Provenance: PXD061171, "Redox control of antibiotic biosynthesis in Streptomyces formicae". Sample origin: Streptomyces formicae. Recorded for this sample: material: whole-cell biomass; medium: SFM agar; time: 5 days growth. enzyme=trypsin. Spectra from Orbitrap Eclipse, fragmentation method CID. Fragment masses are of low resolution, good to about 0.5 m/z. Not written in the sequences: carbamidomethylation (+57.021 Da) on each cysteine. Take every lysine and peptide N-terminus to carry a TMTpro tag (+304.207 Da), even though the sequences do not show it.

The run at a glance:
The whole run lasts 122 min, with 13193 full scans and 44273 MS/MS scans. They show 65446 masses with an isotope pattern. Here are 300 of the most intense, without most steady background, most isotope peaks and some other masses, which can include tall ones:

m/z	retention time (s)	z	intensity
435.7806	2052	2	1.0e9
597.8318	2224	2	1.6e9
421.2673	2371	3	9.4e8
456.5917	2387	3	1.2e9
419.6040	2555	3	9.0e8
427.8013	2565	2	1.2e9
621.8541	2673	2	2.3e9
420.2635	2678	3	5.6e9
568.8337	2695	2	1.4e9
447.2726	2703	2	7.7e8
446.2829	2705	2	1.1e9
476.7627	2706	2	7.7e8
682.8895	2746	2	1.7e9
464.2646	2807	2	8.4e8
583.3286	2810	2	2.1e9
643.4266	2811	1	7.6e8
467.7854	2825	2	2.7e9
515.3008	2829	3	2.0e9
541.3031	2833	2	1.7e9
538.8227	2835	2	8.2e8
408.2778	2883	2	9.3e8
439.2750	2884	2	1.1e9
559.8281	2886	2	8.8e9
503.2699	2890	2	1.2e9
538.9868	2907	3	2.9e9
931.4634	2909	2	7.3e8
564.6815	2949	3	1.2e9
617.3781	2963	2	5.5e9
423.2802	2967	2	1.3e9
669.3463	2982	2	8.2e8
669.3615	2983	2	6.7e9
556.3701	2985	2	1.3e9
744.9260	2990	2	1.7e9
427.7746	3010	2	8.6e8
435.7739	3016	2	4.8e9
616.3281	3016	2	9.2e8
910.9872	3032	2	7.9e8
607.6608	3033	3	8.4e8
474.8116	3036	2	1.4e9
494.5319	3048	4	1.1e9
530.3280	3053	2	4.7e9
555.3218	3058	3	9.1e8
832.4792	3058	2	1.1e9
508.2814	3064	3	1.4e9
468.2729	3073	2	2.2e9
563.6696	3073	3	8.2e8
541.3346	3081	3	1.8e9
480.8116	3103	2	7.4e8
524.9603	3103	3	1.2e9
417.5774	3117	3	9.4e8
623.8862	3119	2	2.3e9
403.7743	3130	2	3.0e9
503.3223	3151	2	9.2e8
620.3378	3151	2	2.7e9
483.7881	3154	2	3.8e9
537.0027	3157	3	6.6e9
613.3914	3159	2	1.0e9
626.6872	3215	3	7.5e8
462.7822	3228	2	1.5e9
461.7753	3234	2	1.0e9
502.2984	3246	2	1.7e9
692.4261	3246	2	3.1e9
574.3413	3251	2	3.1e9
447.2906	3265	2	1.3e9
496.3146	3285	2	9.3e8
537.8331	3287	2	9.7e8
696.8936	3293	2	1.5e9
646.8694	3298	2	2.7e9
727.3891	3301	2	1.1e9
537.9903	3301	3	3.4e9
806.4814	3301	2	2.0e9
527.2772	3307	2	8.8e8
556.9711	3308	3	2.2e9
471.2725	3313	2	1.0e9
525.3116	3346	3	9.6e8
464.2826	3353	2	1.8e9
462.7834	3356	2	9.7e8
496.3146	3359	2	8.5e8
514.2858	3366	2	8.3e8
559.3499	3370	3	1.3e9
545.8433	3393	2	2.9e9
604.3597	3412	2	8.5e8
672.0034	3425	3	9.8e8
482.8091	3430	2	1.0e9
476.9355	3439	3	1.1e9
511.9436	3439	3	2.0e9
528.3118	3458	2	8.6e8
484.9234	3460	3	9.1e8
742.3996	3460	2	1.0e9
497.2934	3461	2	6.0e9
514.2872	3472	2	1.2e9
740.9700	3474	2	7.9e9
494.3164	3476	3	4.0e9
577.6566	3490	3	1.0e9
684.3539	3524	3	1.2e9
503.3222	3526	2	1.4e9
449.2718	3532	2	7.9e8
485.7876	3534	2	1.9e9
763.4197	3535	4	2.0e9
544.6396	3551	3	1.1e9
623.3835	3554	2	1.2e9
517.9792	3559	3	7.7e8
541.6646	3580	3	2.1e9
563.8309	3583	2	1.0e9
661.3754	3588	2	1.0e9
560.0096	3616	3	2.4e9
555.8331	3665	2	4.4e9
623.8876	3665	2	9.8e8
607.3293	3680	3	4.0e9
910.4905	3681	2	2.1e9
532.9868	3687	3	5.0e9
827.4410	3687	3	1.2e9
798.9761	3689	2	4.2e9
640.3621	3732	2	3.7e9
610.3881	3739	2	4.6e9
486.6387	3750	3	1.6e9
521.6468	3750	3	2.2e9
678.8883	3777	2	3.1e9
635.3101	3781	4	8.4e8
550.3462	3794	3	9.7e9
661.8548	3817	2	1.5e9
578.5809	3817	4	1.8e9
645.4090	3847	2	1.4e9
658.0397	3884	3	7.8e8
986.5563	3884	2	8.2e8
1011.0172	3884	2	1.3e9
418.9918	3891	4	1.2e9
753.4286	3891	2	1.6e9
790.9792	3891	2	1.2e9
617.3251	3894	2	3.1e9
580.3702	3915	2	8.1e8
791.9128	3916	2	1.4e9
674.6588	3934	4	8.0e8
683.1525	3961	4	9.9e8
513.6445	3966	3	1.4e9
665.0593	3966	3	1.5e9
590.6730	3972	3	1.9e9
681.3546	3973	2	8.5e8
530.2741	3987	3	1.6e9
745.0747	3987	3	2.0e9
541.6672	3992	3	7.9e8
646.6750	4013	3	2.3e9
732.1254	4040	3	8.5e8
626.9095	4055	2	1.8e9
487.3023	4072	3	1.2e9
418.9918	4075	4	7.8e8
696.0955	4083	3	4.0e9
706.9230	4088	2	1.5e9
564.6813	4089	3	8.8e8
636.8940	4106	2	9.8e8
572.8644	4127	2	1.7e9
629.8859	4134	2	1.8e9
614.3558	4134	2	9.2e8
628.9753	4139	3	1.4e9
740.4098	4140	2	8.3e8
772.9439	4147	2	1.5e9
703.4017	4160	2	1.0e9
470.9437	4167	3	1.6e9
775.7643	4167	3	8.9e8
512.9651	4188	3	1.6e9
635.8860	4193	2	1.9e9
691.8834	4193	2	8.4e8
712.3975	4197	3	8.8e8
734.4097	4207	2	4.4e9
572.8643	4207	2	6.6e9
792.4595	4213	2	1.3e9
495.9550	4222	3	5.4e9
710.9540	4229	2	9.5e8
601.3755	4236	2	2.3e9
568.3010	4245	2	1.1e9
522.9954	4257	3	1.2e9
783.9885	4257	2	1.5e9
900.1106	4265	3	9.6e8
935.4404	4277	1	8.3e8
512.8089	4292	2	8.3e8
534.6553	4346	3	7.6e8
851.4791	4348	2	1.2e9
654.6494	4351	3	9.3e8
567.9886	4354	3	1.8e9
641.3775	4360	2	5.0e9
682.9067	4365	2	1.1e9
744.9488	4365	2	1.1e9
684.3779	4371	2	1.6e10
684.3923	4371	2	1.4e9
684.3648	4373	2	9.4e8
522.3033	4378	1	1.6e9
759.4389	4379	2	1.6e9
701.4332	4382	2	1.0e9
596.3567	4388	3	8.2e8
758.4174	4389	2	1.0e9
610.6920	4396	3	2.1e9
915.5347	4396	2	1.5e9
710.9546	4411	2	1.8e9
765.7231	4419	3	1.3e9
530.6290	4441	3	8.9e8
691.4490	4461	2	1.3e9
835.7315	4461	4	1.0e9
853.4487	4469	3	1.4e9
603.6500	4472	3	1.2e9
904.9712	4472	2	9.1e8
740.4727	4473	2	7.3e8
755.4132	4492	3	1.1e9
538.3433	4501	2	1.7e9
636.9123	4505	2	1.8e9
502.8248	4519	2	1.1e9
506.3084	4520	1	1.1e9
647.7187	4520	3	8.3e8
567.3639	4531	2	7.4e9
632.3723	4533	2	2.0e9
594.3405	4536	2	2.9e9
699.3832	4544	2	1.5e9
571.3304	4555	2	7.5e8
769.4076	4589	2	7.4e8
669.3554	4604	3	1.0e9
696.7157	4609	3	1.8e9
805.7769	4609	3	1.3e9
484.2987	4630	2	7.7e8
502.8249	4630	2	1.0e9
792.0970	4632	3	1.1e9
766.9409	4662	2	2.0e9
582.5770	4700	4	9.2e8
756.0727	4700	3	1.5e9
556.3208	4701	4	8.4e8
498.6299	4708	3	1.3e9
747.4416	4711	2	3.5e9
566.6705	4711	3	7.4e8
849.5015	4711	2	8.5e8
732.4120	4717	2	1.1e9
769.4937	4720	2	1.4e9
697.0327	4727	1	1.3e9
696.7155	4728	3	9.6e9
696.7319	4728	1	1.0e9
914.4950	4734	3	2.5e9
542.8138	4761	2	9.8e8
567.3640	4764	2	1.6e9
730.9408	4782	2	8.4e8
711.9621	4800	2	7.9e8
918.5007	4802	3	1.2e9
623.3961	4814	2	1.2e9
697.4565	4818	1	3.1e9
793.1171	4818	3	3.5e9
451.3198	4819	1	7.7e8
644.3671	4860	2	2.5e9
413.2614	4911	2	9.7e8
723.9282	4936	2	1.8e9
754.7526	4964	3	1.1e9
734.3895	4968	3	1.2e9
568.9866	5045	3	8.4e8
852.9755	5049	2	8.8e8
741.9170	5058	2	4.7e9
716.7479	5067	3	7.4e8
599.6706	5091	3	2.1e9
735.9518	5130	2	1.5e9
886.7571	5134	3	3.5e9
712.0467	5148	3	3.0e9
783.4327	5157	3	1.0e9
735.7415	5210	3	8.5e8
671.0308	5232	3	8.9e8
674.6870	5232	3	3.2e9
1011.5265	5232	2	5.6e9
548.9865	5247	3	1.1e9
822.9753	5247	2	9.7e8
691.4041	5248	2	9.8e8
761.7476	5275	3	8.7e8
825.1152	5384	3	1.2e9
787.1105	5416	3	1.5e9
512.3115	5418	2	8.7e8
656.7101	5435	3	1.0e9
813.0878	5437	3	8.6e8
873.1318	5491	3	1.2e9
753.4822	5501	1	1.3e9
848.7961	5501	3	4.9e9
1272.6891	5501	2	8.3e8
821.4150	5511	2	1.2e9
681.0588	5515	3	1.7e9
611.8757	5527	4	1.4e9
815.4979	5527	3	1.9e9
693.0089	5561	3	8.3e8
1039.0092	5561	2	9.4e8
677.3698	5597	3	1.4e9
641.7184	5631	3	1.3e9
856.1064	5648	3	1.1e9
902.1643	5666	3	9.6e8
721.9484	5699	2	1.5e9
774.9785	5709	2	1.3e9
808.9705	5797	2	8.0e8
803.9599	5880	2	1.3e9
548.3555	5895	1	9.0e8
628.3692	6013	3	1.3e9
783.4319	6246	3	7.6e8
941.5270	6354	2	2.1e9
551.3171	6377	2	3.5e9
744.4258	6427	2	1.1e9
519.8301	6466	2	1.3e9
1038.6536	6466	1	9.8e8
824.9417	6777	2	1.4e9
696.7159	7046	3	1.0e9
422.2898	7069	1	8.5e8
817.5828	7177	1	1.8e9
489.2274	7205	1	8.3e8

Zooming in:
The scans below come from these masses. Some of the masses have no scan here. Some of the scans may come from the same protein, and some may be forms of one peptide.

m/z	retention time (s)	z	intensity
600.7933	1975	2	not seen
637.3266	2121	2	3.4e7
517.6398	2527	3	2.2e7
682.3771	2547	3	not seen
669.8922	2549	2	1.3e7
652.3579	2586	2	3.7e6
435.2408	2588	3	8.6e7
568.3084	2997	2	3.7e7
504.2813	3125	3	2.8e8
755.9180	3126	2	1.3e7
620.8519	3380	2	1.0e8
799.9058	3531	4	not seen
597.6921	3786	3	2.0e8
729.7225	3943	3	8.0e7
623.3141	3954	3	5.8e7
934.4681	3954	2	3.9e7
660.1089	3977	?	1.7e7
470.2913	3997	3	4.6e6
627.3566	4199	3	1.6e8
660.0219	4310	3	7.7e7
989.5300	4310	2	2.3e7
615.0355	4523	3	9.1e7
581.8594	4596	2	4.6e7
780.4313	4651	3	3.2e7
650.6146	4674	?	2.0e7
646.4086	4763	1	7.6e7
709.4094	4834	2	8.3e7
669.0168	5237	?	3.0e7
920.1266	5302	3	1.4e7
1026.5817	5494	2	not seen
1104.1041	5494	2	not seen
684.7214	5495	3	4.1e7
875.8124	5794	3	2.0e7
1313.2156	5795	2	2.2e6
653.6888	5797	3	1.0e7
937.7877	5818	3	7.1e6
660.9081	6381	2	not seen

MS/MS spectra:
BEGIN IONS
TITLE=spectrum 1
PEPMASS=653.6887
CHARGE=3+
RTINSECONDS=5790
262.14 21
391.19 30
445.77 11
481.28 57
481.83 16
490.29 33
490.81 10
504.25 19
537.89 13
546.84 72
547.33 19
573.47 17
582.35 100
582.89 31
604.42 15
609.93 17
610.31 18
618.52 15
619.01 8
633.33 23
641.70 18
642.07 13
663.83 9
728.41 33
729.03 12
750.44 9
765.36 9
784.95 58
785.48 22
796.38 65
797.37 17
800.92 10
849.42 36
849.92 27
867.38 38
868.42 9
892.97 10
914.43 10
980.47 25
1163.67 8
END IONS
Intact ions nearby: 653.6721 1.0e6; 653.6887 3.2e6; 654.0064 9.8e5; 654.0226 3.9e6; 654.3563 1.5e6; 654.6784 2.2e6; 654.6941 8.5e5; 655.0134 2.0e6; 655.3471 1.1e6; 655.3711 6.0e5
Assignments:
* 262.14 = y2
* 391.19 = y3
* 504.25 = y4
* 633.33 = y5
* 796.38 = y6
* 867.38 = y7
* 980.47 = y8
* 750.44 = b4
* 490.29 = b7 2+
* 546.84 = b8 2+
* 1163.67 = b9
* 582.35 = b9 2+
* 663.83 = b10 2+
* 728.41 = b11 2+
* 784.95 = b12 2+
* 849.42 = b13 2+
* 892.97 = b14 2+
* 481.28 = b7-H2O 2+
* 537.89 = b8-H2O 2+
* 573.47 = b9-H2O 2+
* 797.37 = y6 M+1
* 868.42 = y7 M+1
Shortlist:
  FQGIGTALAYELESR - very strong
From: ATP-dependent 6-phosphofructokinase (pfkA, A0A291QFJ3)

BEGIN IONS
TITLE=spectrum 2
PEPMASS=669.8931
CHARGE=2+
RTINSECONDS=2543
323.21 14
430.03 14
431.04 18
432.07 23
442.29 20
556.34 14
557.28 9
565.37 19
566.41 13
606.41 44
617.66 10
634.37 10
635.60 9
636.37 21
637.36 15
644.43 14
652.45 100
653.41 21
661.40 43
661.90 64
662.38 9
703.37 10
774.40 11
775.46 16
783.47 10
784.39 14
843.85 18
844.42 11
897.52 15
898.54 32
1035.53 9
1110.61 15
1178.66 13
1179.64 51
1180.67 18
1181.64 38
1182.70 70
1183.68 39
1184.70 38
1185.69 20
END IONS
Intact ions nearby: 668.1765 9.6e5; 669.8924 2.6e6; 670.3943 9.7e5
Assignments:
* 565.37 = y3
* 636.37 = y4
* 783.47 = y5
* 897.52 = y6
* 442.29 = b1
* 556.34 = b2
* 703.37 = b3
* 774.40 = b4
Shortlist:
  HNFAGGK - strong
From: Large ribosomal subunit protein uL3 (rplC, A0A291QEC9)

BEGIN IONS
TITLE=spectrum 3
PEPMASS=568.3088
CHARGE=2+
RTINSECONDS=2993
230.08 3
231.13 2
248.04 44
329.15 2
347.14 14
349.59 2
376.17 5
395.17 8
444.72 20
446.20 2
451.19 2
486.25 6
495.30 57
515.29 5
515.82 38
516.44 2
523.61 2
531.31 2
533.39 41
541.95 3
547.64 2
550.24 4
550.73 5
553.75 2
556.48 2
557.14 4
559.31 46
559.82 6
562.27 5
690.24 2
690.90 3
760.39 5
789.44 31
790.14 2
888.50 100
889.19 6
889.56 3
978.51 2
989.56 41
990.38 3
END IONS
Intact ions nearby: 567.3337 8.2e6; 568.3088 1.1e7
Assignments:
* 248.04 = y2
* 347.14 = y3
* 446.20 = y4
* 760.39 = y7
* 376.17 = b1
* 690.24 = b4
* 789.44 = b5
* 888.50 = b6
* 989.56 = b7
* 230.08 = y2-H2O
* 329.15 = y3-H2O
* 559.31 = precursor-H2O 2+
* 990.38 = b7 M+1
Shortlist:
  AGPCVVTQ - very strong
From: Large ribosomal subunit protein uL3 (rplC, A0A291QEC9)

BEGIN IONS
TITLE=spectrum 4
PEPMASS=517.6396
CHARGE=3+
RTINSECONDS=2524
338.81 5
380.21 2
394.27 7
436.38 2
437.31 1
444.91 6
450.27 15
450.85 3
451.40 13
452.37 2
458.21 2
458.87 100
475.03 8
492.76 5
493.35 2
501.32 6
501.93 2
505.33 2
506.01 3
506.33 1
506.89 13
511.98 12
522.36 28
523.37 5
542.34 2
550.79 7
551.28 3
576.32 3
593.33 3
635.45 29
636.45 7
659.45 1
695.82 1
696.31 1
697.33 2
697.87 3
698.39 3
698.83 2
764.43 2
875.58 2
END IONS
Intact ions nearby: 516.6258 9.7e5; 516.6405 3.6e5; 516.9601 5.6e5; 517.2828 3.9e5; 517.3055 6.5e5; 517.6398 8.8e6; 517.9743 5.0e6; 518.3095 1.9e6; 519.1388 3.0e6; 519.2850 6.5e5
Assignments:
* 635.45 = y3
* 764.43 = y4
* 506.89 = y6 2+
* 394.27 = b4 2+
* 458.87 = b5 2+
* 550.79 = b7 2+
* 522.36 = b2-NH3
* 511.98 = precursor-H2O 3+
* 523.37 = b2-NH3 M+1
* 636.45 = y3 M+1
Shortlist:
  AYFTEALK - moderate
From: Tetratricopeptide repeat protein (J4032_34580, A0ABY3WTC6), if the peptide is right

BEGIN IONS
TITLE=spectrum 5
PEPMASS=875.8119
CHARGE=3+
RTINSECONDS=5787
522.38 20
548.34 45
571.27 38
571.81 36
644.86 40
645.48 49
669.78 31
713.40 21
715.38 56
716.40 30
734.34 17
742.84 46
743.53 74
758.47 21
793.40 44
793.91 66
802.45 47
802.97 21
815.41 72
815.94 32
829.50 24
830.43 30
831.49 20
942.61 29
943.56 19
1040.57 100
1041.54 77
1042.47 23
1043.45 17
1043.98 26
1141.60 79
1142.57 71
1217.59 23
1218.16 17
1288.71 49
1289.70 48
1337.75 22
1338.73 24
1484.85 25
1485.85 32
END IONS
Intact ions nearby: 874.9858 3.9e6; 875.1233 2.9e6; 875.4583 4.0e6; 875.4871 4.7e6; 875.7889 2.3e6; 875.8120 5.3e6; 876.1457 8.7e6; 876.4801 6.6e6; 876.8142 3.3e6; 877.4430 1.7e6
Assignments:
* 715.38 = y6
* 830.43 = y7
* 943.56 = y8
* 1040.57 = y9
* 1141.60 = y10
* 571.27 = y10 2+
* 1337.75 = y12
* 669.78 = y12 2+
* 548.34 = b3
* 758.47 = b5
* 829.50 = b6
* 942.61 = b7
* 1288.71 = b11
* 644.86 = b11 2+
* 1484.85 = b13
* 742.84 = b13 2+
* 793.91 = b14 2+
* 716.40 = y6 M+1
* 831.49 = y7 M+1
* 1041.54 = y9 M+1
* 1142.57 = y10 M+1
* 1289.70 = b11 M+1
Shortlist:
  SGVPLALGSDSPVTPLDPWGTVR - very strong
From: Exoenzymes regulatory protein AepA in lipid-linked oligosaccharide synthesis cluster (KY5_1166c, A0A291Q3Y6)

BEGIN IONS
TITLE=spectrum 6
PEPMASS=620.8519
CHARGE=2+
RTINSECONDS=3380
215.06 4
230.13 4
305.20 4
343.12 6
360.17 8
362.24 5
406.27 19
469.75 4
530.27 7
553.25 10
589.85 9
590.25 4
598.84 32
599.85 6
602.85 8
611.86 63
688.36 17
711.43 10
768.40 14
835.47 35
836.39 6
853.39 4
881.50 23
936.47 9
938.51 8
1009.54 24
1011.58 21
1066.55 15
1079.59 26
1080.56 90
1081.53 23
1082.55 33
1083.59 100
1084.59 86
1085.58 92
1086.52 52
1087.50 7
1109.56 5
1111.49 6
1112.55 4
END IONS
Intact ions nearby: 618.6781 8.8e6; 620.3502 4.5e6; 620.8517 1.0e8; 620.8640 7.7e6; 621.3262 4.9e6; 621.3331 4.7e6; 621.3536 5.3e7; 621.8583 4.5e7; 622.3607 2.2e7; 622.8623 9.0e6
Assignments:
* 360.17 = y4
* 530.27 = y6
* 688.36 = y8
* 835.47 = y9
* 406.27 = b1
* 553.25 = b2
* 711.43 = b4
* 768.40 = b5
* 881.50 = b6
* 938.51 = b7
* 1009.54 = b8
* 1066.55 = b9
* 215.06 = y2-NH3
* 343.12 = y4-NH3
* 611.86 = precursor-H2O 2+
* 836.39 = y9 M+1
Shortlist:
  TFGTGIGAGR - very strong
From: TetR family transcriptional regulator (J4032_13405, A0ABY3WNN9)

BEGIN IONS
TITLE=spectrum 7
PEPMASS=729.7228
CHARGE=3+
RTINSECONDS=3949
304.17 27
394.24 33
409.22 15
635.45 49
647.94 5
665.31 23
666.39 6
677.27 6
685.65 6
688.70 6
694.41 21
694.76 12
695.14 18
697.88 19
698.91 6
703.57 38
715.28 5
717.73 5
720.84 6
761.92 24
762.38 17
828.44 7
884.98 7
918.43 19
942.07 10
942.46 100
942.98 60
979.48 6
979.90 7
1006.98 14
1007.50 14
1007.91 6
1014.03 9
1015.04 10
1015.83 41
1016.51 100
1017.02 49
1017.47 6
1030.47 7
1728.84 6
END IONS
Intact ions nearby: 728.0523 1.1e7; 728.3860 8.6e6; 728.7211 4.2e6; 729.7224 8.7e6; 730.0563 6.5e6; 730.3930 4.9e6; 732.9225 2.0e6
Assignments:
* 304.17 = y2
* 918.43 = y7
* 761.92 = y10 2+
* 665.31 = b4
* 635.45 = b7 2+
* 828.44 = b10 2+
* 884.98 = b11 2+
* 942.46 = b12 2+
* 1007.50 = b13 2+
* 715.28 = y6-NH3
* 694.41 = a5
* 666.39 = b4 M+1
Shortlist:
  GSTDGKDWTVLDER - strong
From: Alpha-1,2-mannosidase (KY5_6162c, A0A291QH95)

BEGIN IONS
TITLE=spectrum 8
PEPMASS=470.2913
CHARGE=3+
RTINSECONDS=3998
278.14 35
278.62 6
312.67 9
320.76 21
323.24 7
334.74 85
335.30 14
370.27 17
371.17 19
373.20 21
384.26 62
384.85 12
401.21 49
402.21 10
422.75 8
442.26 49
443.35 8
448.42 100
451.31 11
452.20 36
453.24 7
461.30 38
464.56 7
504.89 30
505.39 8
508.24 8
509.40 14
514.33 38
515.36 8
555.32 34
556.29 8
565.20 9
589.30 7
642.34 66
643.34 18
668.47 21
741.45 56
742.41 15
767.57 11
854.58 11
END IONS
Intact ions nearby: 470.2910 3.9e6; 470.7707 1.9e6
Assignments:
* 401.21 = y3
* 514.33 = y4
* 642.34 = y5
* 741.45 = y6
* 371.17 = y6 2+
* 854.58 = y7
* 442.26 = b1
* 555.32 = b2
* 278.14 = b2 2+
* 668.47 = b3
* 334.74 = b3 2+
* 767.57 = b4
* 384.26 = b4 2+
* 448.42 = b5 2+
* 504.89 = b6 2+
* 312.67 = y5-H2O 2+
* 464.56 = precursor-H2O 3+
* 402.21 = y3 M+1
* 443.35 = b1 M+1
* 515.36 = y4 M+1
* 556.29 = b2 M+1
* 643.34 = y5 M+1
* 742.41 = y6 M+1
Shortlist:
  HLLVQLPER - very strong
From: RNA polymerase sigma factor SigF (J4032_35770, A0ABY3WTY3)

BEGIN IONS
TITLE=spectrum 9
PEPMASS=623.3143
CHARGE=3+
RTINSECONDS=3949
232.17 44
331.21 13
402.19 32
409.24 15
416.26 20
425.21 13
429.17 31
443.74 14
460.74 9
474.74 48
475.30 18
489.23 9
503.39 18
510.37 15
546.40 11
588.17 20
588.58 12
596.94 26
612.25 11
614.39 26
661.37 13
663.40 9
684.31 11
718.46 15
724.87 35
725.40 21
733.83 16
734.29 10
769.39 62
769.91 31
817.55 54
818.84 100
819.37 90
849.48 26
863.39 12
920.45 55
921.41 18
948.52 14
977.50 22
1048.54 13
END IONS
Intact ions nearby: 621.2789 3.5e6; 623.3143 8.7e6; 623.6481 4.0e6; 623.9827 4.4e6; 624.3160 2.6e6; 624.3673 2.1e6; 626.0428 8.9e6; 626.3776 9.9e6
Assignments:
* 232.17 = y2
* 331.21 = y3
* 402.19 = y4
* 863.39 = y8
* 920.45 = y9
* 460.74 = y9 2+
* 510.37 = y10 2+
* 663.40 = b4
* 849.48 = b5
* 425.21 = b5 2+
* 948.52 = b6
* 474.74 = b6 2+
* 503.39 = b7 2+
* 684.31 = b10 2+
* 733.83 = b11 2+
* 769.39 = b12 2+
* 818.84 = b13 2+
* 724.87 = b11-H2O 2+
* 921.41 = y9 M+1
Shortlist:
  EAASWVGCDSVAVGR - very strong
From: Cytoplasmic protein (KY5_3171, A0A291Q921)

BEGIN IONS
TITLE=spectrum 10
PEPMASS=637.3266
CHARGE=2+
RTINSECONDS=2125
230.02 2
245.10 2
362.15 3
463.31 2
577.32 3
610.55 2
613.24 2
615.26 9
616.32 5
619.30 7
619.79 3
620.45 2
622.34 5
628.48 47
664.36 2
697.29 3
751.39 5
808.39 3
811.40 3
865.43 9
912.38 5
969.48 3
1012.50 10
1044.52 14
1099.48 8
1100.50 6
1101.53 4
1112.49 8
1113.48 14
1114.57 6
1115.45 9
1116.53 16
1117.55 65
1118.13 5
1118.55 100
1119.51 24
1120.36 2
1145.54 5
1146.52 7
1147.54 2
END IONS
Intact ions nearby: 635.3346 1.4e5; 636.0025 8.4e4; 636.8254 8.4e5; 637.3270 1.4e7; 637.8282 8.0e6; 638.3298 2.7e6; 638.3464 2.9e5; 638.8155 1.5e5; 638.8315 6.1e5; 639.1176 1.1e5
Assignments:
* 697.29 = y7
* 811.40 = y8
* 912.38 = y9
* 362.15 = b1
* 463.31 = b2
* 577.32 = b3
* 664.36 = b4
* 751.39 = b5
* 808.39 = b6
* 865.43 = b7
* 1012.50 = b8
* 1099.48 = b9
* 245.10 = y2-NH3
* 628.48 = precursor-H2O 2+
* 1100.50 = b9 M+1
Shortlist:
  GTNSSGGFSR - very strong
From: Alpha-1,2-mannosidase (KY5_6162c, A0A291QH95)

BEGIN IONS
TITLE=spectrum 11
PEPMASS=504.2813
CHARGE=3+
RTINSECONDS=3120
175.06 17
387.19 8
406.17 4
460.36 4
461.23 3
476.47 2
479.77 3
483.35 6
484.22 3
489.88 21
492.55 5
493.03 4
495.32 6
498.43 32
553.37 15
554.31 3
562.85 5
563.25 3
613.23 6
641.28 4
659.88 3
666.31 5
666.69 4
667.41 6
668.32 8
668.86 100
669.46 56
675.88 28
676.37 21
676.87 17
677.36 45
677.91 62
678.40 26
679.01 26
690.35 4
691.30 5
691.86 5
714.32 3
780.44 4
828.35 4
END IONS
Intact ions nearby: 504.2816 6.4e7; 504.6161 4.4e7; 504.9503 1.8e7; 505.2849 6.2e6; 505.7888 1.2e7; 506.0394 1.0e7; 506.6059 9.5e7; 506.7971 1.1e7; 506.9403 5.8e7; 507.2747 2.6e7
Assignments:
* 175.06 = y1
* 387.19 = y3
* 479.77 = y8 2+
* 406.17 = b1
* 666.31 = b3
* 780.44 = b4
* 562.85 = b7 2+
* 668.86 = b9 2+
* 553.37 = b2 or y9 2+
* 498.43 = precursor-H2O 3+
Shortlist:
  TFLNTSRPDR - very strong
From: Siderophore synthetase component, ligase (KY5_5929, A0A291QHF0)

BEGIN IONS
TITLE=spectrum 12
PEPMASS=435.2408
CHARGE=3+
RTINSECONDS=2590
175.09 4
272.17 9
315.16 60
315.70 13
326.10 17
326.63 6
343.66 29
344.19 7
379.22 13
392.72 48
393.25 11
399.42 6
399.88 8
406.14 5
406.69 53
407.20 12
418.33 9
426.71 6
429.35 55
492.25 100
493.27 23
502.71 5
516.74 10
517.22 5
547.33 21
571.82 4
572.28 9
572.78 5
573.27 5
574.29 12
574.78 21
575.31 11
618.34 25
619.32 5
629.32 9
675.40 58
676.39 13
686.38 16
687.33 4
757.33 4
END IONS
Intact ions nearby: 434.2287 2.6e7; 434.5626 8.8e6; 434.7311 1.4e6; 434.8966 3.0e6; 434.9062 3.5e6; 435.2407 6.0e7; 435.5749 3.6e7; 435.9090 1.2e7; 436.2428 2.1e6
Assignments:
* 175.09 = y1
* 272.17 = y2
* 492.25 = y4
* 629.32 = y5
* 315.16 = y5 2+
* 686.38 = y6
* 343.66 = y6 2+
* 757.33 = y7
* 379.22 = y7 2+
* 547.33 = b2
* 618.34 = b3
* 675.40 = b4
* 406.69 = b5 2+
* 516.74 = b7 2+
* 429.35 = precursor-H2O 3+
* 493.27 = y4 M+1
* 619.32 = b3 M+1
* 676.39 = b4 M+1
* 687.33 = y6 M+1
Shortlist:
  ELAGHGYPR - very strong
From: 5-methyltetrahydropteroyltriglutamate--homocysteine methyltransferase (metE, A0A291QLD3)

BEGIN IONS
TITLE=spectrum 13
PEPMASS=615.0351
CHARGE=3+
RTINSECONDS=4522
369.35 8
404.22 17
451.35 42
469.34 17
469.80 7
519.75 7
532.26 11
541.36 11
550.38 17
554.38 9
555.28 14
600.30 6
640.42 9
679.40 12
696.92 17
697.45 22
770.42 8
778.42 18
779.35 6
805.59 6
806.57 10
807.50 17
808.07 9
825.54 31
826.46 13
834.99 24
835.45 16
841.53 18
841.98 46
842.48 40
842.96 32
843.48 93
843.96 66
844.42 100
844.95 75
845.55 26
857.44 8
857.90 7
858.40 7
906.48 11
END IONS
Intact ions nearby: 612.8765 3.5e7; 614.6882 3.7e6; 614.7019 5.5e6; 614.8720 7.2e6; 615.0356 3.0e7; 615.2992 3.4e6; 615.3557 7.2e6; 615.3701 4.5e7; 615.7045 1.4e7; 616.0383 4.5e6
Assignments:
* 451.35 = y3
* 805.59 = y7
* 906.48 = y8
* 369.35 = b1 2+
* 469.34 = b3 2+
* 519.75 = b4 2+
* 555.28 = b5 2+
* 640.42 = b7 2+
* 696.92 = b8 2+
* 770.42 = b9 2+
* 834.99 = b10 2+
Shortlist:
  KAETALGLFER - very strong
From: Phosphate acetyltransferase (pta, A0ABY3WFQ8)

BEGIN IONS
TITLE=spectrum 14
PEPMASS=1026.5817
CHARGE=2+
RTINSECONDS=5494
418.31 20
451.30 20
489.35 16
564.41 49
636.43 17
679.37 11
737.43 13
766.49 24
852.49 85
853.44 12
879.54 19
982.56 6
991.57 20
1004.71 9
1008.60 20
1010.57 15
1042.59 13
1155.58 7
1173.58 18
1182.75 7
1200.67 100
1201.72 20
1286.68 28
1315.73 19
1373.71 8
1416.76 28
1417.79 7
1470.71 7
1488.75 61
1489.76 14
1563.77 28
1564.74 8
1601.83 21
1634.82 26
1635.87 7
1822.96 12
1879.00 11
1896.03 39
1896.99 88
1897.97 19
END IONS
Assignments:
* 451.30 = y1
* 564.41 = y2
* 679.37 = y3
* 766.49 = y4
* 879.54 = y5
* 1042.59 = y6
* 1200.67 = y8
* 1315.73 = y9
* 1416.76 = y10
* 1563.77 = y11
* 1634.82 = y12
* 418.31 = b1
* 489.35 = b2
* 636.43 = b3
* 737.43 = b4
* 852.49 = b5
* 1010.57 = b7
* 1173.58 = b8
* 1286.68 = b9
* 1373.71 = b10
* 1488.75 = b11
* 1601.83 = b12
* 1182.75 = y8-H2O
* 1155.58 = b8-H2O
* 1470.71 = b11-H2O
* 982.56 = a7
* 853.44 = b5 M+1
* 1201.72 = y8 M+1
* 1417.79 = y10 M+1
* 1489.76 = b11 M+1
* 1564.74 = y11 M+1
* 1635.87 = y12 M+1
Shortlist:
  LAFTDGTYLSDLK - very strong
From: Alpha-1,2-mannosidase (KY5_6162c, A0A291QH95)

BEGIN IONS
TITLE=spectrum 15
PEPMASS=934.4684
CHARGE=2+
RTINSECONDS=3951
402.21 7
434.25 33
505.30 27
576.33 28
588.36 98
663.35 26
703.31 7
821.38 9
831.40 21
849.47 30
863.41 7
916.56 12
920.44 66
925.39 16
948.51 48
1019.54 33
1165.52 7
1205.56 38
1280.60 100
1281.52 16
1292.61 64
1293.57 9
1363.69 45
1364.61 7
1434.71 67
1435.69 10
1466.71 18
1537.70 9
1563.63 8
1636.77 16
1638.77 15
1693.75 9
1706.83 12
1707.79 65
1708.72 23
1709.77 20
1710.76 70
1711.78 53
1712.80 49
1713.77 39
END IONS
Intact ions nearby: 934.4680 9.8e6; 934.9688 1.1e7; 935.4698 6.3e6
Same neutral mass as scan 9, in a different charge state and at about the same time. Shared peaks include that scan's b4, b5, b6, y4, y8 and y9.
Assignments:
* 402.21 = y4
* 588.36 = y6
* 703.31 = y7
* 863.41 = y8
* 920.44 = y9
* 1019.54 = y10
* 1205.56 = y11
* 1292.61 = y12
* 1363.69 = y13
* 1434.71 = y14
* 434.25 = b1
* 505.30 = b2
* 576.33 = b3
* 663.35 = b4
* 849.47 = b5
* 948.51 = b6
* 1165.52 = b8
* 1280.60 = b9
* 1466.71 = b11
* 1537.70 = b12
* 1636.77 = b13
* 1693.75 = b14
* 831.40 = b5-H2O
* 821.38 = a5
* 925.39 = precursor-H2O 2+
* 1281.52 = b9 M+1
* 1293.57 = y12 M+1
* 1364.61 = y13 M+1
* 1435.69 = y14 M+1
Shortlist:
  EAASWVGCDSVAVGR - very strong
From: Cytoplasmic protein (KY5_3171, A0A291Q921)

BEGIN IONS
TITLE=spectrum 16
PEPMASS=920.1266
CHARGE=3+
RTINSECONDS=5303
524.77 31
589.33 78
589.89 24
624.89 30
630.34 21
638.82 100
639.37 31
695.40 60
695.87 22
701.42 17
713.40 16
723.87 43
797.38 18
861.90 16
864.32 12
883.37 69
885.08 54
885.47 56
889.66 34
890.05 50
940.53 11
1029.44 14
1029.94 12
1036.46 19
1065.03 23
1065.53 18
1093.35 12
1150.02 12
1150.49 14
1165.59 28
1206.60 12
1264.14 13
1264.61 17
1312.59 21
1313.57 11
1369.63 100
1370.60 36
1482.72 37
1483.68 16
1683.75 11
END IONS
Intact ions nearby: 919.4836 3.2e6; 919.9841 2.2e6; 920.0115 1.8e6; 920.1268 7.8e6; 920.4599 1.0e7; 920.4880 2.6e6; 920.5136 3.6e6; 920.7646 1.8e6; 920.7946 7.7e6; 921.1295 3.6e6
Assignments:
* 630.34 = y6
* 701.42 = y7
* 864.32 = y8
* 1036.46 = y10
* 1165.59 = y11
* 1312.59 = y12
* 1369.63 = y13
* 1482.72 = y14
* 713.40 = b4
* 524.77 = b7 2+
* 589.33 = b8 2+
* 638.82 = b9 2+
* 695.87 = b10 2+
* 723.87 = b11 2+
* 797.38 = b12 2+
* 861.90 = b13 2+
* 1029.44 = b16 2+
* 1065.03 = b17 2+
* 1093.35 = b18 2+
* 1150.49 = b19 2+
* 1206.60 = b20 2+
* 1264.61 = b21 2+
* 1313.57 = y12 M+1
* 1370.60 = y13 M+1
* 1483.68 = y14 M+1
Shortlist:
  AVTHYGDEVIGFEDGYAGLLDGR - very strong
From: ATP-dependent 6-phosphofructokinase (pfkA, A0A291QFJ3)

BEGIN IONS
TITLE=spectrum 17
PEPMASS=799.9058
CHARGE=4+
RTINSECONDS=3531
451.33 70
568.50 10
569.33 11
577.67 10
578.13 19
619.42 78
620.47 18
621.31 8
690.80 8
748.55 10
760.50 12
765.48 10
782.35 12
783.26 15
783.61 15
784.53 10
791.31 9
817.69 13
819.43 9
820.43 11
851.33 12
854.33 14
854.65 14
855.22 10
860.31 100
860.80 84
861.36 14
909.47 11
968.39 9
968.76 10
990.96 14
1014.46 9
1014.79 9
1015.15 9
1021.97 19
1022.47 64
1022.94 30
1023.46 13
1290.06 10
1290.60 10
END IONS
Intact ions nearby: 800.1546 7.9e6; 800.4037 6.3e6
Assignments:
* 451.33 = y1
* 619.42 = y3
* 748.55 = y4
* 819.43 = y5
* 578.13 = y8 2+
* 690.80 = y10 2+
* 990.96 = y16 2+
* 820.43 = b5
* 1022.47 = b16 2+
* 1290.06 = b21 2+
* 860.31 = b21 3+
* 620.47 = y3 M+1
Shortlist:
  SGQGWYAYGEDAARPEPHTAEPAK - strong
From: 3-hydroxyacyl-CoA dehydrogenase PaaC (KY5_4117, A0A291QCF9)

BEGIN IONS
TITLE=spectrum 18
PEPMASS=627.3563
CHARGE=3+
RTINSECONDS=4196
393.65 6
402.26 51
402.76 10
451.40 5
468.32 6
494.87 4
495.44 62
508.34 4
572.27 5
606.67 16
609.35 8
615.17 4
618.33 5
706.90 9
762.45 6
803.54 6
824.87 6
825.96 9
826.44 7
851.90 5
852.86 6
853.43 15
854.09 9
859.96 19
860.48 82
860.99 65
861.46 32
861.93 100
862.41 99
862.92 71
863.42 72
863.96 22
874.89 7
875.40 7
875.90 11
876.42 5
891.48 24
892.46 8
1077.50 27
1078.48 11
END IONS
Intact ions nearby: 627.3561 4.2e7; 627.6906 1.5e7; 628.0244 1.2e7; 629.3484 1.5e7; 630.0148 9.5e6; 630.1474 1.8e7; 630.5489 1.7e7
Assignments:
* 803.54 = y4
* 402.26 = y4 2+
* 495.44 = y6 2+
* 706.90 = y9 2+
* 468.32 = b1
* 615.17 = b2
* 762.45 = b3
* 891.48 = b4
* 1077.50 = b6
* 853.43 = b9 2+
* 892.46 = b4 M+1
* 1078.48 = b6 M+1
Shortlist:
  YFFEGEPVKR - very strong
From: Leucine--tRNA ligase (leuS, A0A291Q861)

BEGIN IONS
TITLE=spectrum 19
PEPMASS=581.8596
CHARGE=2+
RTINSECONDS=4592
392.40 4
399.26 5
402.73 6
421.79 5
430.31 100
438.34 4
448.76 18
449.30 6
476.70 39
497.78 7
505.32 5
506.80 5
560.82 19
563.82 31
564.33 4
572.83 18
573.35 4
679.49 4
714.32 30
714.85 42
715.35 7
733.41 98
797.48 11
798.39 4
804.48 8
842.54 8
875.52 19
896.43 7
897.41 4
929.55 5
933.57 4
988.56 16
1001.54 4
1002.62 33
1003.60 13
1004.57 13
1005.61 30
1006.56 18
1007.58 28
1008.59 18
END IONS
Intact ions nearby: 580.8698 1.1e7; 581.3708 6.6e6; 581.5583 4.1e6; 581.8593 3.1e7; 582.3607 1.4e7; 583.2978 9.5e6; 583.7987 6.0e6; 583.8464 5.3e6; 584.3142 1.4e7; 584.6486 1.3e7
Assignments:
* 430.31 = y4
* 505.32 = b2
* 733.41 = b4
* 804.48 = b5
* 875.52 = b6
* 988.56 = b7
* 572.83 = precursor-H2O 2+
Shortlist:
  SLLDAALR - very strong
From: Dolichol-phosphate mannosyltransferase in lipid-linked oligosaccharide synthesis cluster (KY5_2988, A0A291Q908)

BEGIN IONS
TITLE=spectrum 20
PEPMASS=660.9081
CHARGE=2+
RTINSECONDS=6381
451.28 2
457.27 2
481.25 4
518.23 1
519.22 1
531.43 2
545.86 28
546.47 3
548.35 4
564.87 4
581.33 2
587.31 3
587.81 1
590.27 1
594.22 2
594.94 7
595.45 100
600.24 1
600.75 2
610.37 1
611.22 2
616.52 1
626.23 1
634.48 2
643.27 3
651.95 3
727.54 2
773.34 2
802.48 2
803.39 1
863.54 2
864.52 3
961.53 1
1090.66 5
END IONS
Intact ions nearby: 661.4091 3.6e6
Assignments:
* 1090.66 = b7
* 545.86 = b7 2+
* 651.95 = precursor-H2O 2+
Shortlist:
  LLPVYAEVL - strong
From: 5-methyltetrahydropteroyltriglutamate--homocysteine methyltransferase (metE, A0A291QLD3)

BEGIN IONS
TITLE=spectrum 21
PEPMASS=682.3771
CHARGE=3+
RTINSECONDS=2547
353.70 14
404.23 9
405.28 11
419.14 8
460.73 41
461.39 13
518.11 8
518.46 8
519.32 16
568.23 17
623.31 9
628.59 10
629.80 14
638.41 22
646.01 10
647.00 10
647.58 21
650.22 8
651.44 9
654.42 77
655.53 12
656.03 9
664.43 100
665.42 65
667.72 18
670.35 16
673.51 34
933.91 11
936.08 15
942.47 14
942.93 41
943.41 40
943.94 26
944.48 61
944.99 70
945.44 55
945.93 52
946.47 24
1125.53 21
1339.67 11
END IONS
Assignments:
* 353.70 = y3 2+
* 460.73 = y5 2+
* 654.42 = y10 2+
* 651.44 = b4
* 1125.53 = b10
* 1339.67 = b12
* 670.35 = b12 2+
* 936.08 = b14 2+
* 623.31 = a4
* 518.46 = y6 2+ or y13 3+
Shortlist:
  STGTSGSGADVDKVR - moderate
From: Phosphate acetyltransferase (pta, A0ABY3WFQ8), if the peptide is right

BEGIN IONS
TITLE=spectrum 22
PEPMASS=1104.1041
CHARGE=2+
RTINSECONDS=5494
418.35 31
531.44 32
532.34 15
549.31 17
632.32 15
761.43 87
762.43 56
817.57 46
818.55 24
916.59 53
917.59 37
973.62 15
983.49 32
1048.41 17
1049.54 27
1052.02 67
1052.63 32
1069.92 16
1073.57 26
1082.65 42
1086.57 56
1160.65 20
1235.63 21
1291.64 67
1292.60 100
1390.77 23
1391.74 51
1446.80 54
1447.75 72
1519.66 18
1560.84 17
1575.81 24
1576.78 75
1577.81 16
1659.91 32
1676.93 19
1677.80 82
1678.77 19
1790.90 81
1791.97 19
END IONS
Assignments:
* 549.31 = y5
* 761.43 = y7
* 1048.41 = y10
* 1291.64 = y13
* 1390.77 = y14
* 1575.81 = y16
* 1676.93 = y17
* 418.35 = b1
* 531.44 = b2
* 632.32 = b3
* 817.57 = b5
* 916.59 = b6
* 973.62 = b7
* 1446.80 = b12
* 1160.65 = y11-NH3
* 532.34 = b2 M+1
* 762.43 = y7 M+1
* 818.55 = b5 M+1
* 917.59 = b6 M+1
Shortlist:
  LLTGQVGGETADLVSGMVR - very strong
From: ATP synthase subunit delta (atpH, A0A291QG59)

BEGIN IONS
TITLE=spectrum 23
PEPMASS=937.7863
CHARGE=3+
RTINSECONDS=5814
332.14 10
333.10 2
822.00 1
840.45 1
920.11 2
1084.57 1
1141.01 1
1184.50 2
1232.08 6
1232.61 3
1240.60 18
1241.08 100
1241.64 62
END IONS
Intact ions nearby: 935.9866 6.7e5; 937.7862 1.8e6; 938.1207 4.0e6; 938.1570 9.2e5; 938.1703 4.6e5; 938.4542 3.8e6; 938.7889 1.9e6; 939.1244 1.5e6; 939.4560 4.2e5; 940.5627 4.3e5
Assignments:
* 332.14 = y3
* 840.45 = b4
* 1084.57 = b6
* 1184.50 = b18 2+
* 1241.08 = b19 2+
Shortlist:
  YWGEPFPIVYDEDGVAHSLPES - weak
From: Leucine--tRNA ligase (leuS, A0A291Q861), if the peptide is right

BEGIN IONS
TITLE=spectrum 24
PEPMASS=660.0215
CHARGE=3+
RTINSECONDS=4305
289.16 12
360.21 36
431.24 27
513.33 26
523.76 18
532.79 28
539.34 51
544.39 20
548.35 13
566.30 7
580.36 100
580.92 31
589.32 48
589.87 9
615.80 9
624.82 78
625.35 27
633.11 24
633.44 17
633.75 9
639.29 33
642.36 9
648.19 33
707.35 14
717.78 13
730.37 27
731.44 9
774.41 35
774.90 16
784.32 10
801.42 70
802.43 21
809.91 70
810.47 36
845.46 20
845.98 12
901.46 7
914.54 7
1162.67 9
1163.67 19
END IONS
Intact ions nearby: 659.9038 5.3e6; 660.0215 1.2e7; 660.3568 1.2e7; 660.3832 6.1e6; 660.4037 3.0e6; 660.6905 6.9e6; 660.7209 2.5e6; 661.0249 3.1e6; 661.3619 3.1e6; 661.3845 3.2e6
Assignments:
* 289.16 = y2
* 360.21 = y3
* 431.24 = y4
* 730.37 = y7
* 801.42 = y8
* 914.54 = y9
* 532.79 = b8 2+
* 589.32 = b9 2+
* 624.82 = b10 2+
* 717.78 = b12 2+
* 774.41 = b13 2+
* 809.91 = b14 2+
* 845.46 = b15 2+
* 642.36 = y6-NH3
* 523.76 = b8-H2O 2+
* 580.36 = b9-H2O 2+
* 544.39 = y5 or b3-H2O
* 731.44 = y7 M+1
* 802.43 = y8 M+1
Shortlist:
  GLSQGTDTIAADLAANR - strong
From: 5-methyltetrahydropteroyltriglutamate--homocysteine methyltransferase (metE, A0A291QLD3)

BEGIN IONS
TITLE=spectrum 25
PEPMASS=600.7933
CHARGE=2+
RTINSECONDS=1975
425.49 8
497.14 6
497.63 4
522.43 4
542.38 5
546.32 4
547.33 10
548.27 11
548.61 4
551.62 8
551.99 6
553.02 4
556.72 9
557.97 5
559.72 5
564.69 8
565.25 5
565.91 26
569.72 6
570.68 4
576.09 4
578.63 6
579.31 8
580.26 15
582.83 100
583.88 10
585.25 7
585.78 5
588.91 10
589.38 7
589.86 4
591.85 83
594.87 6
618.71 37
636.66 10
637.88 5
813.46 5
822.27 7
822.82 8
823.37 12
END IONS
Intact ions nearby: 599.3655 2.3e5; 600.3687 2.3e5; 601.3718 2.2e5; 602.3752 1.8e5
Assignments: none
Shortlist: no reliable match

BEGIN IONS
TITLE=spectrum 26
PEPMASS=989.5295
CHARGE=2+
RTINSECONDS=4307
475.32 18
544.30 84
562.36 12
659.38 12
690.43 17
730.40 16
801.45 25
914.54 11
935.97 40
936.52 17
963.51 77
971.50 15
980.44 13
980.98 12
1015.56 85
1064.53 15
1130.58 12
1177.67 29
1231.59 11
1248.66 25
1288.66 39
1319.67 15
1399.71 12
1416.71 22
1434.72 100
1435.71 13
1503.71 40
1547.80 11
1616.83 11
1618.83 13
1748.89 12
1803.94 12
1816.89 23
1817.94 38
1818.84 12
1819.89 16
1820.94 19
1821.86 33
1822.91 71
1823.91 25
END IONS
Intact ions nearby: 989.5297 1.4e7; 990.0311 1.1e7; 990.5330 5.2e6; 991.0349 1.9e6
Assignments:
* 544.30 = y5
* 659.38 = y6
* 801.45 = y8
* 914.54 = y9
* 1015.56 = y10
* 1130.58 = y11
* 1231.59 = y12
* 1288.66 = y13
* 1416.71 = y14
* 1503.71 = y15
* 1616.83 = y16
* 475.32 = b2
* 562.36 = b3
* 690.43 = b4
* 963.51 = b7
* 1064.53 = b8
* 1177.67 = b9
* 1248.66 = b10
* 1319.67 = b11
* 1434.72 = b12
* 1547.80 = b13
* 1618.83 = b14
* 1803.94 = b16
* 1399.71 = y14-NH3
* 730.40 = y7 or b5-NH3
* 980.44 = precursor-H2O 2+
* 1435.71 = b12 M+1
Shortlist:
  GLSQGTDTIAADLAANR - very strong
From: 5-methyltetrahydropteroyltriglutamate--homocysteine methyltransferase (metE, A0A291QLD3)

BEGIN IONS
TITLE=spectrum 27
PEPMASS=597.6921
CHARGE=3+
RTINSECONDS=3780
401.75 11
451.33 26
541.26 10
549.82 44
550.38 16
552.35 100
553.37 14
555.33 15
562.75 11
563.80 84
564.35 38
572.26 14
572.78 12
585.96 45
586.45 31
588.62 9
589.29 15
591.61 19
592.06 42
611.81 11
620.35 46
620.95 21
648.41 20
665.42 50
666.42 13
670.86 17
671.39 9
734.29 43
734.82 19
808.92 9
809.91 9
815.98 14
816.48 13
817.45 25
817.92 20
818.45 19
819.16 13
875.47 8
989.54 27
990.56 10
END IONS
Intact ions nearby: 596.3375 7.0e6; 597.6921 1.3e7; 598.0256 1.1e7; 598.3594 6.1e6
Assignments:
* 451.33 = y1
* 552.35 = y2
* 665.42 = y3
* 401.75 = y4 2+
* 572.26 = y7 2+
* 648.41 = b3
* 875.47 = b5
* 989.54 = b6
* 563.80 = b7 2+
* 670.86 = b9 2+
* 620.35 = a3 or b8 2+
* 592.06 = precursor-H2O 3+
* 553.37 = y2 M+1
* 666.42 = y3 M+1
* 990.56 = b6 M+1
Shortlist:
  ITELNNHLTK - very strong
From: Leucine--tRNA ligase (leuS, A0A291Q861)

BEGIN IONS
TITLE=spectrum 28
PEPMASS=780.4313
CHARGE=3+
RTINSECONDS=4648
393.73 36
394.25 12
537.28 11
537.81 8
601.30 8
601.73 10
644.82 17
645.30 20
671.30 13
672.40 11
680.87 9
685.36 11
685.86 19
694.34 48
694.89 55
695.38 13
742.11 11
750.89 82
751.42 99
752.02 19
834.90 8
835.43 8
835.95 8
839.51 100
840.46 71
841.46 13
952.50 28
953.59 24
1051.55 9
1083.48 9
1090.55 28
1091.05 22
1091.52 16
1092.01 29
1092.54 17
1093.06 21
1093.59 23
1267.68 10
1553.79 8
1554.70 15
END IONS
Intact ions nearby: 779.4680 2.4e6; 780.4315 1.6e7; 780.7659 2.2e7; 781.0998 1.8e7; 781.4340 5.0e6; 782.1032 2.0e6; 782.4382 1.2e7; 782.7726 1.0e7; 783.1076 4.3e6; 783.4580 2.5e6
Assignments:
* 671.30 = y5
* 839.51 = y7
* 952.50 = y8
* 1051.55 = y9
* 1553.79 = y14
* 393.73 = b4 2+
* 537.28 = b7 2+
* 601.73 = b8 2+
* 645.30 = b9 2+
* 694.34 = b10 2+
* 750.89 = b11 2+
* 1083.48 = b17 2+
* 685.36 = b10-H2O 2+
* 742.11 = b11-H2O 2+ or y6
* 834.90 = y15 2+ or b13 2+
Shortlist:
  RLPDGTEQSVLPAPWNVR - very strong
From: Putative acyl-peptide hydrolase (KY5_6825, A0A291QK62)

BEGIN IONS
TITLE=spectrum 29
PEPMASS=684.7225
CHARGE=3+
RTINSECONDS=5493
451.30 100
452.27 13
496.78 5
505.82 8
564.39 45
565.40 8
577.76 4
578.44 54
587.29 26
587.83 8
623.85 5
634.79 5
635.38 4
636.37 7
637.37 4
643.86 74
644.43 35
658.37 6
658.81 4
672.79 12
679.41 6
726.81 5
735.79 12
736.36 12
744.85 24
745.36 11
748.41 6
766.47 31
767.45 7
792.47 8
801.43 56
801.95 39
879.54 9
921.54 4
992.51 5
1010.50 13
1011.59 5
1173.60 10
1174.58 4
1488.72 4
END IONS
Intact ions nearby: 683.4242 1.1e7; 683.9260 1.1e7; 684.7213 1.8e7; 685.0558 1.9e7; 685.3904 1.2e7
The same neutral mass as scan 14, in a different charge state and at about the same time. Recurring here: that scan's b7, b8, b11, y1, y2, y3, y4 and y5.
Assignments:
* 451.30 = y1
* 564.39 = y2
* 679.41 = y3
* 766.47 = y4
* 879.54 = y5
* 658.37 = y9 2+
* 636.37 = b3
* 1010.50 = b7
* 505.82 = b7 2+
* 1173.60 = b8
* 587.29 = b8 2+
* 643.86 = b9 2+
* 1488.72 = b11
* 744.85 = b11 2+
* 801.43 = b12 2+
* 748.41 = y4-H2O
* 992.51 = b7-H2O
* 496.78 = b7-H2O 2+
* 578.44 = b8-H2O 2+
* 634.79 = b9-H2O 2+
* 735.79 = b11-H2O 2+
* 792.47 = b12-H2O 2+
* 452.27 = y1 M+1
* 565.40 = y2 M+1
* 637.37 = b3 M+1
* 767.45 = y4 M+1
* 1011.59 = b7 M+1
* 1174.58 = b8 M+1
Shortlist:
  LAFTDGTYLSDLK - very strong
From: Alpha-1,2-mannosidase (KY5_6162c, A0A291QH95)

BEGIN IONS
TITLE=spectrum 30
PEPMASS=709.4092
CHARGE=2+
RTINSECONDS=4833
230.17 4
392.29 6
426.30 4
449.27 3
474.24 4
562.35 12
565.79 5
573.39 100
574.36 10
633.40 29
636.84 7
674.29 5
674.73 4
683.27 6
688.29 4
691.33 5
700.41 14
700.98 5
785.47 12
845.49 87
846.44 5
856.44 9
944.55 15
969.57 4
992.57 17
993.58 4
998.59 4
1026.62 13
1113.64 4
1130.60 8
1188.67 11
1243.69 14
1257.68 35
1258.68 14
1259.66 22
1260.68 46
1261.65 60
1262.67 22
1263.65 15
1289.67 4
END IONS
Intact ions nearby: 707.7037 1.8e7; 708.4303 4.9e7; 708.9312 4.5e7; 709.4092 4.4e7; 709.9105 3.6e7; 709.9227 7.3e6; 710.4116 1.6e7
Assignments:
* 474.24 = y3
* 573.39 = y4
* 688.29 = y5
* 785.47 = y6
* 856.44 = y7
* 969.57 = y8
* 1026.62 = y9
* 392.29 = b1
* 449.27 = b2
* 562.35 = b3
* 633.40 = b4
* 845.49 = b6
* 944.55 = b7
* 1130.60 = b8
* 1243.69 = b9
* 1113.64 = b8-NH3
* 700.41 = precursor-H2O 2+
* 574.36 = y4 M+1
* 846.44 = b6 M+1
Shortlist:
  SGLAPDVWLR - very strong
From: Siderophore synthetase component, ligase (KY5_5929, A0A291QHF0)

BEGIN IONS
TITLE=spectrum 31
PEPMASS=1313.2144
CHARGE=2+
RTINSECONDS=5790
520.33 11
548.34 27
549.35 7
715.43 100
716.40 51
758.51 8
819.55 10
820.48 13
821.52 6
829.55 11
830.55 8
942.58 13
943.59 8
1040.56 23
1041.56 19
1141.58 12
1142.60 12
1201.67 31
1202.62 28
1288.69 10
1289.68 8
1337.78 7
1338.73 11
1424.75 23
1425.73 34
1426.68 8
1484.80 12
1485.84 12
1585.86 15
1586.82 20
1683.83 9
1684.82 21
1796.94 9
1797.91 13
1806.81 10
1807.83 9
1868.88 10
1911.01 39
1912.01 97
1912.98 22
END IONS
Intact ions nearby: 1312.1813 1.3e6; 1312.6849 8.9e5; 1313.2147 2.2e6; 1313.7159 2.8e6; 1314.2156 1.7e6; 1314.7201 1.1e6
The same neutral mass as scan 5, at another charge and at about the same time. Shared peaks include that scan's b6, b7, b11, b13, y6, y9, y10 and y12.
Assignments:
* 715.43 = y6
* 1040.56 = y9
* 1141.58 = y10
* 1337.78 = y12
* 1424.75 = y13
* 1683.83 = y16
* 1796.94 = y17
* 548.34 = b3
* 758.51 = b5
* 829.55 = b6
* 942.58 = b7
* 1201.67 = b10
* 1288.69 = b11
* 1484.80 = b13
* 1585.86 = b14
* 1911.01 = b17
* 520.33 = a3
* 549.35 = b3 M+1
* 716.40 = y6 M+1
* 1041.56 = y9 M+1
* 1202.62 = b10 M+1
* 1289.68 = b11 M+1
* 1485.84 = b13 M+1
Shortlist:
  SGVPLALGSDSPVTPLDPWGTVR - very strong
From: Exoenzymes regulatory protein AepA in lipid-linked oligosaccharide synthesis cluster (KY5_1166c, A0A291Q3Y6)

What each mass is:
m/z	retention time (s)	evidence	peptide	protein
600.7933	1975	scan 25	unknown	-
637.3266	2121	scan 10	GTNSSGGFSR	Alpha-1,2-mannosidase (A0A291QH95)
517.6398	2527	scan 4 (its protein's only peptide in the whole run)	AYFTEALK (uncertain)	Tetratricopeptide repeat protein (A0ABY3WTC6), if the peptide is right (rests on one peptide)
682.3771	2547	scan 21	STGTSGSGADVDKVR (uncertain)	pta, if the peptide is right
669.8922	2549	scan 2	HNFAGGK	rplC
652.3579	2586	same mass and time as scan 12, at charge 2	ELAGHGYPR	metE
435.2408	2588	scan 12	ELAGHGYPR	metE
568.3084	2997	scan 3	AGPCVVTQ	rplC
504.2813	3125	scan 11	TFLNTSRPDR	Siderophore synthetase component, ligase (A0A291QHF0)
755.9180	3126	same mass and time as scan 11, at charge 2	TFLNTSRPDR	Siderophore synthetase component, ligase (A0A291QHF0)
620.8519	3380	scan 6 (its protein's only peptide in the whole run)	TFGTGIGAGR	TetR family transcriptional regulator (A0ABY3WNN9) (rests on one peptide)
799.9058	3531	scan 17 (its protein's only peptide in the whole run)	SGQGWYAYGEDAARPEPHTAEPAK	3-hydroxyacyl-CoA dehydrogenase PaaC (A0A291QCF9) (rests on one peptide)
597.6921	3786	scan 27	ITELNNHLTK	leuS
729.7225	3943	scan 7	GSTDGKDWTVLDER	Alpha-1,2-mannosidase (A0A291QH95)
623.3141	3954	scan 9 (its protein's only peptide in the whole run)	EAASWVGCDSVAVGR	Cytoplasmic protein (A0A291Q921) (rests on one peptide)
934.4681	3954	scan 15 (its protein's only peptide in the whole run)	EAASWVGCDSVAVGR	Cytoplasmic protein (A0A291Q921) (rests on one peptide)
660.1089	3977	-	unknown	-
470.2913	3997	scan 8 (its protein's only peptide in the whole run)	HLLVQLPER	RNA polymerase sigma factor SigF (A0ABY3WTY3) (rests on one peptide)
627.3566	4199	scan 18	YFFEGEPVKR	leuS
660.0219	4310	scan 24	GLSQGTDTIAADLAANR	metE
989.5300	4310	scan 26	GLSQGTDTIAADLAANR	metE
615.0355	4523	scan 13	KAETALGLFER	pta
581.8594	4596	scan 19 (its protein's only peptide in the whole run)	SLLDAALR	Dolichol-phosphate mannosyltransferase in lipid-linked oligosaccharide synthesis cluster (A0A291Q908) (rests on one peptide)
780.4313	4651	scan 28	RLPDGTEQSVLPAPWNVR	Putative acyl-peptide hydrolase (A0A291QK62)
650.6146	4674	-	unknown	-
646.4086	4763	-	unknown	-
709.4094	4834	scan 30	SGLAPDVWLR	Siderophore synthetase component, ligase (A0A291QHF0)
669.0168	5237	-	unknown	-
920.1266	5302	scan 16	AVTHYGDEVIGFEDGYAGLLDGR	pfkA
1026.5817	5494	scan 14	LAFTDGTYLSDLK	Alpha-1,2-mannosidase (A0A291QH95)
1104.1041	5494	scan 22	LLTGQVGGETADLVSGMVR	atpH
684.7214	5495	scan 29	LAFTDGTYLSDLK	Alpha-1,2-mannosidase (A0A291QH95)
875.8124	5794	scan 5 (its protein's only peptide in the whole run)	SGVPLALGSDSPVTPLDPWGTVR	Exoenzymes regulatory protein AepA in lipid-linked oligosaccharide synthesis cluster (A0A291Q3Y6) (rests on one peptide)
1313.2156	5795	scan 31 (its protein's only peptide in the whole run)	SGVPLALGSDSPVTPLDPWGTVR	Exoenzymes regulatory protein AepA in lipid-linked oligosaccharide synthesis cluster (A0A291Q3Y6) (rests on one peptide)
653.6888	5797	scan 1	FQGIGTALAYELESR	pfkA
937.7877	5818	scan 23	YWGEPFPIVYDEDGVAHSLPES (uncertain)	leuS, if the peptide is right
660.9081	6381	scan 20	LLPVYAEVL	metE

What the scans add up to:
- Scans 1 and 16: 2 peptides of ATP-dependent 6-phosphofructokinase (pfkA, A0A291QFJ3). These scans cover residues 26-48 and 246-260 of its 341 residues.
- Scans 2 and 3: 2 peptides of Large ribosomal subunit protein uL3 (rplC, A0A291QEC9). These scans cover residues 33-40 and 129-135 of its 214 residues.
- Scans 7, 10, 14 and 29: 3 peptides of Alpha-1,2-mannosidase (KY5_6162c, A0A291QH95). These scans cover residues 146-159, 299-311 and 398-407 of its 1274 residues.
- Scans 11 and 30: 2 peptides of Siderophore synthetase component, ligase (KY5_5929, A0A291QHF0). These scans cover residues 304-313 and 434-443 of its 622 residues.
- Scans 12, 20, 24 and 26: 3 peptides of 5-methyltetrahydropteroyltriglutamate--homocysteine methyltransferase (metE, A0A291QLD3). These scans cover residues 193-201, 374-390 and 691-699 of its 772 residues.
- Scans 18 and 27: 2 peptides of Leucine--tRNA ligase (leuS, A0A291Q861). These scans cover residues 721-730 and 841-850 of its 966 residues. Scan 23 may belong here too.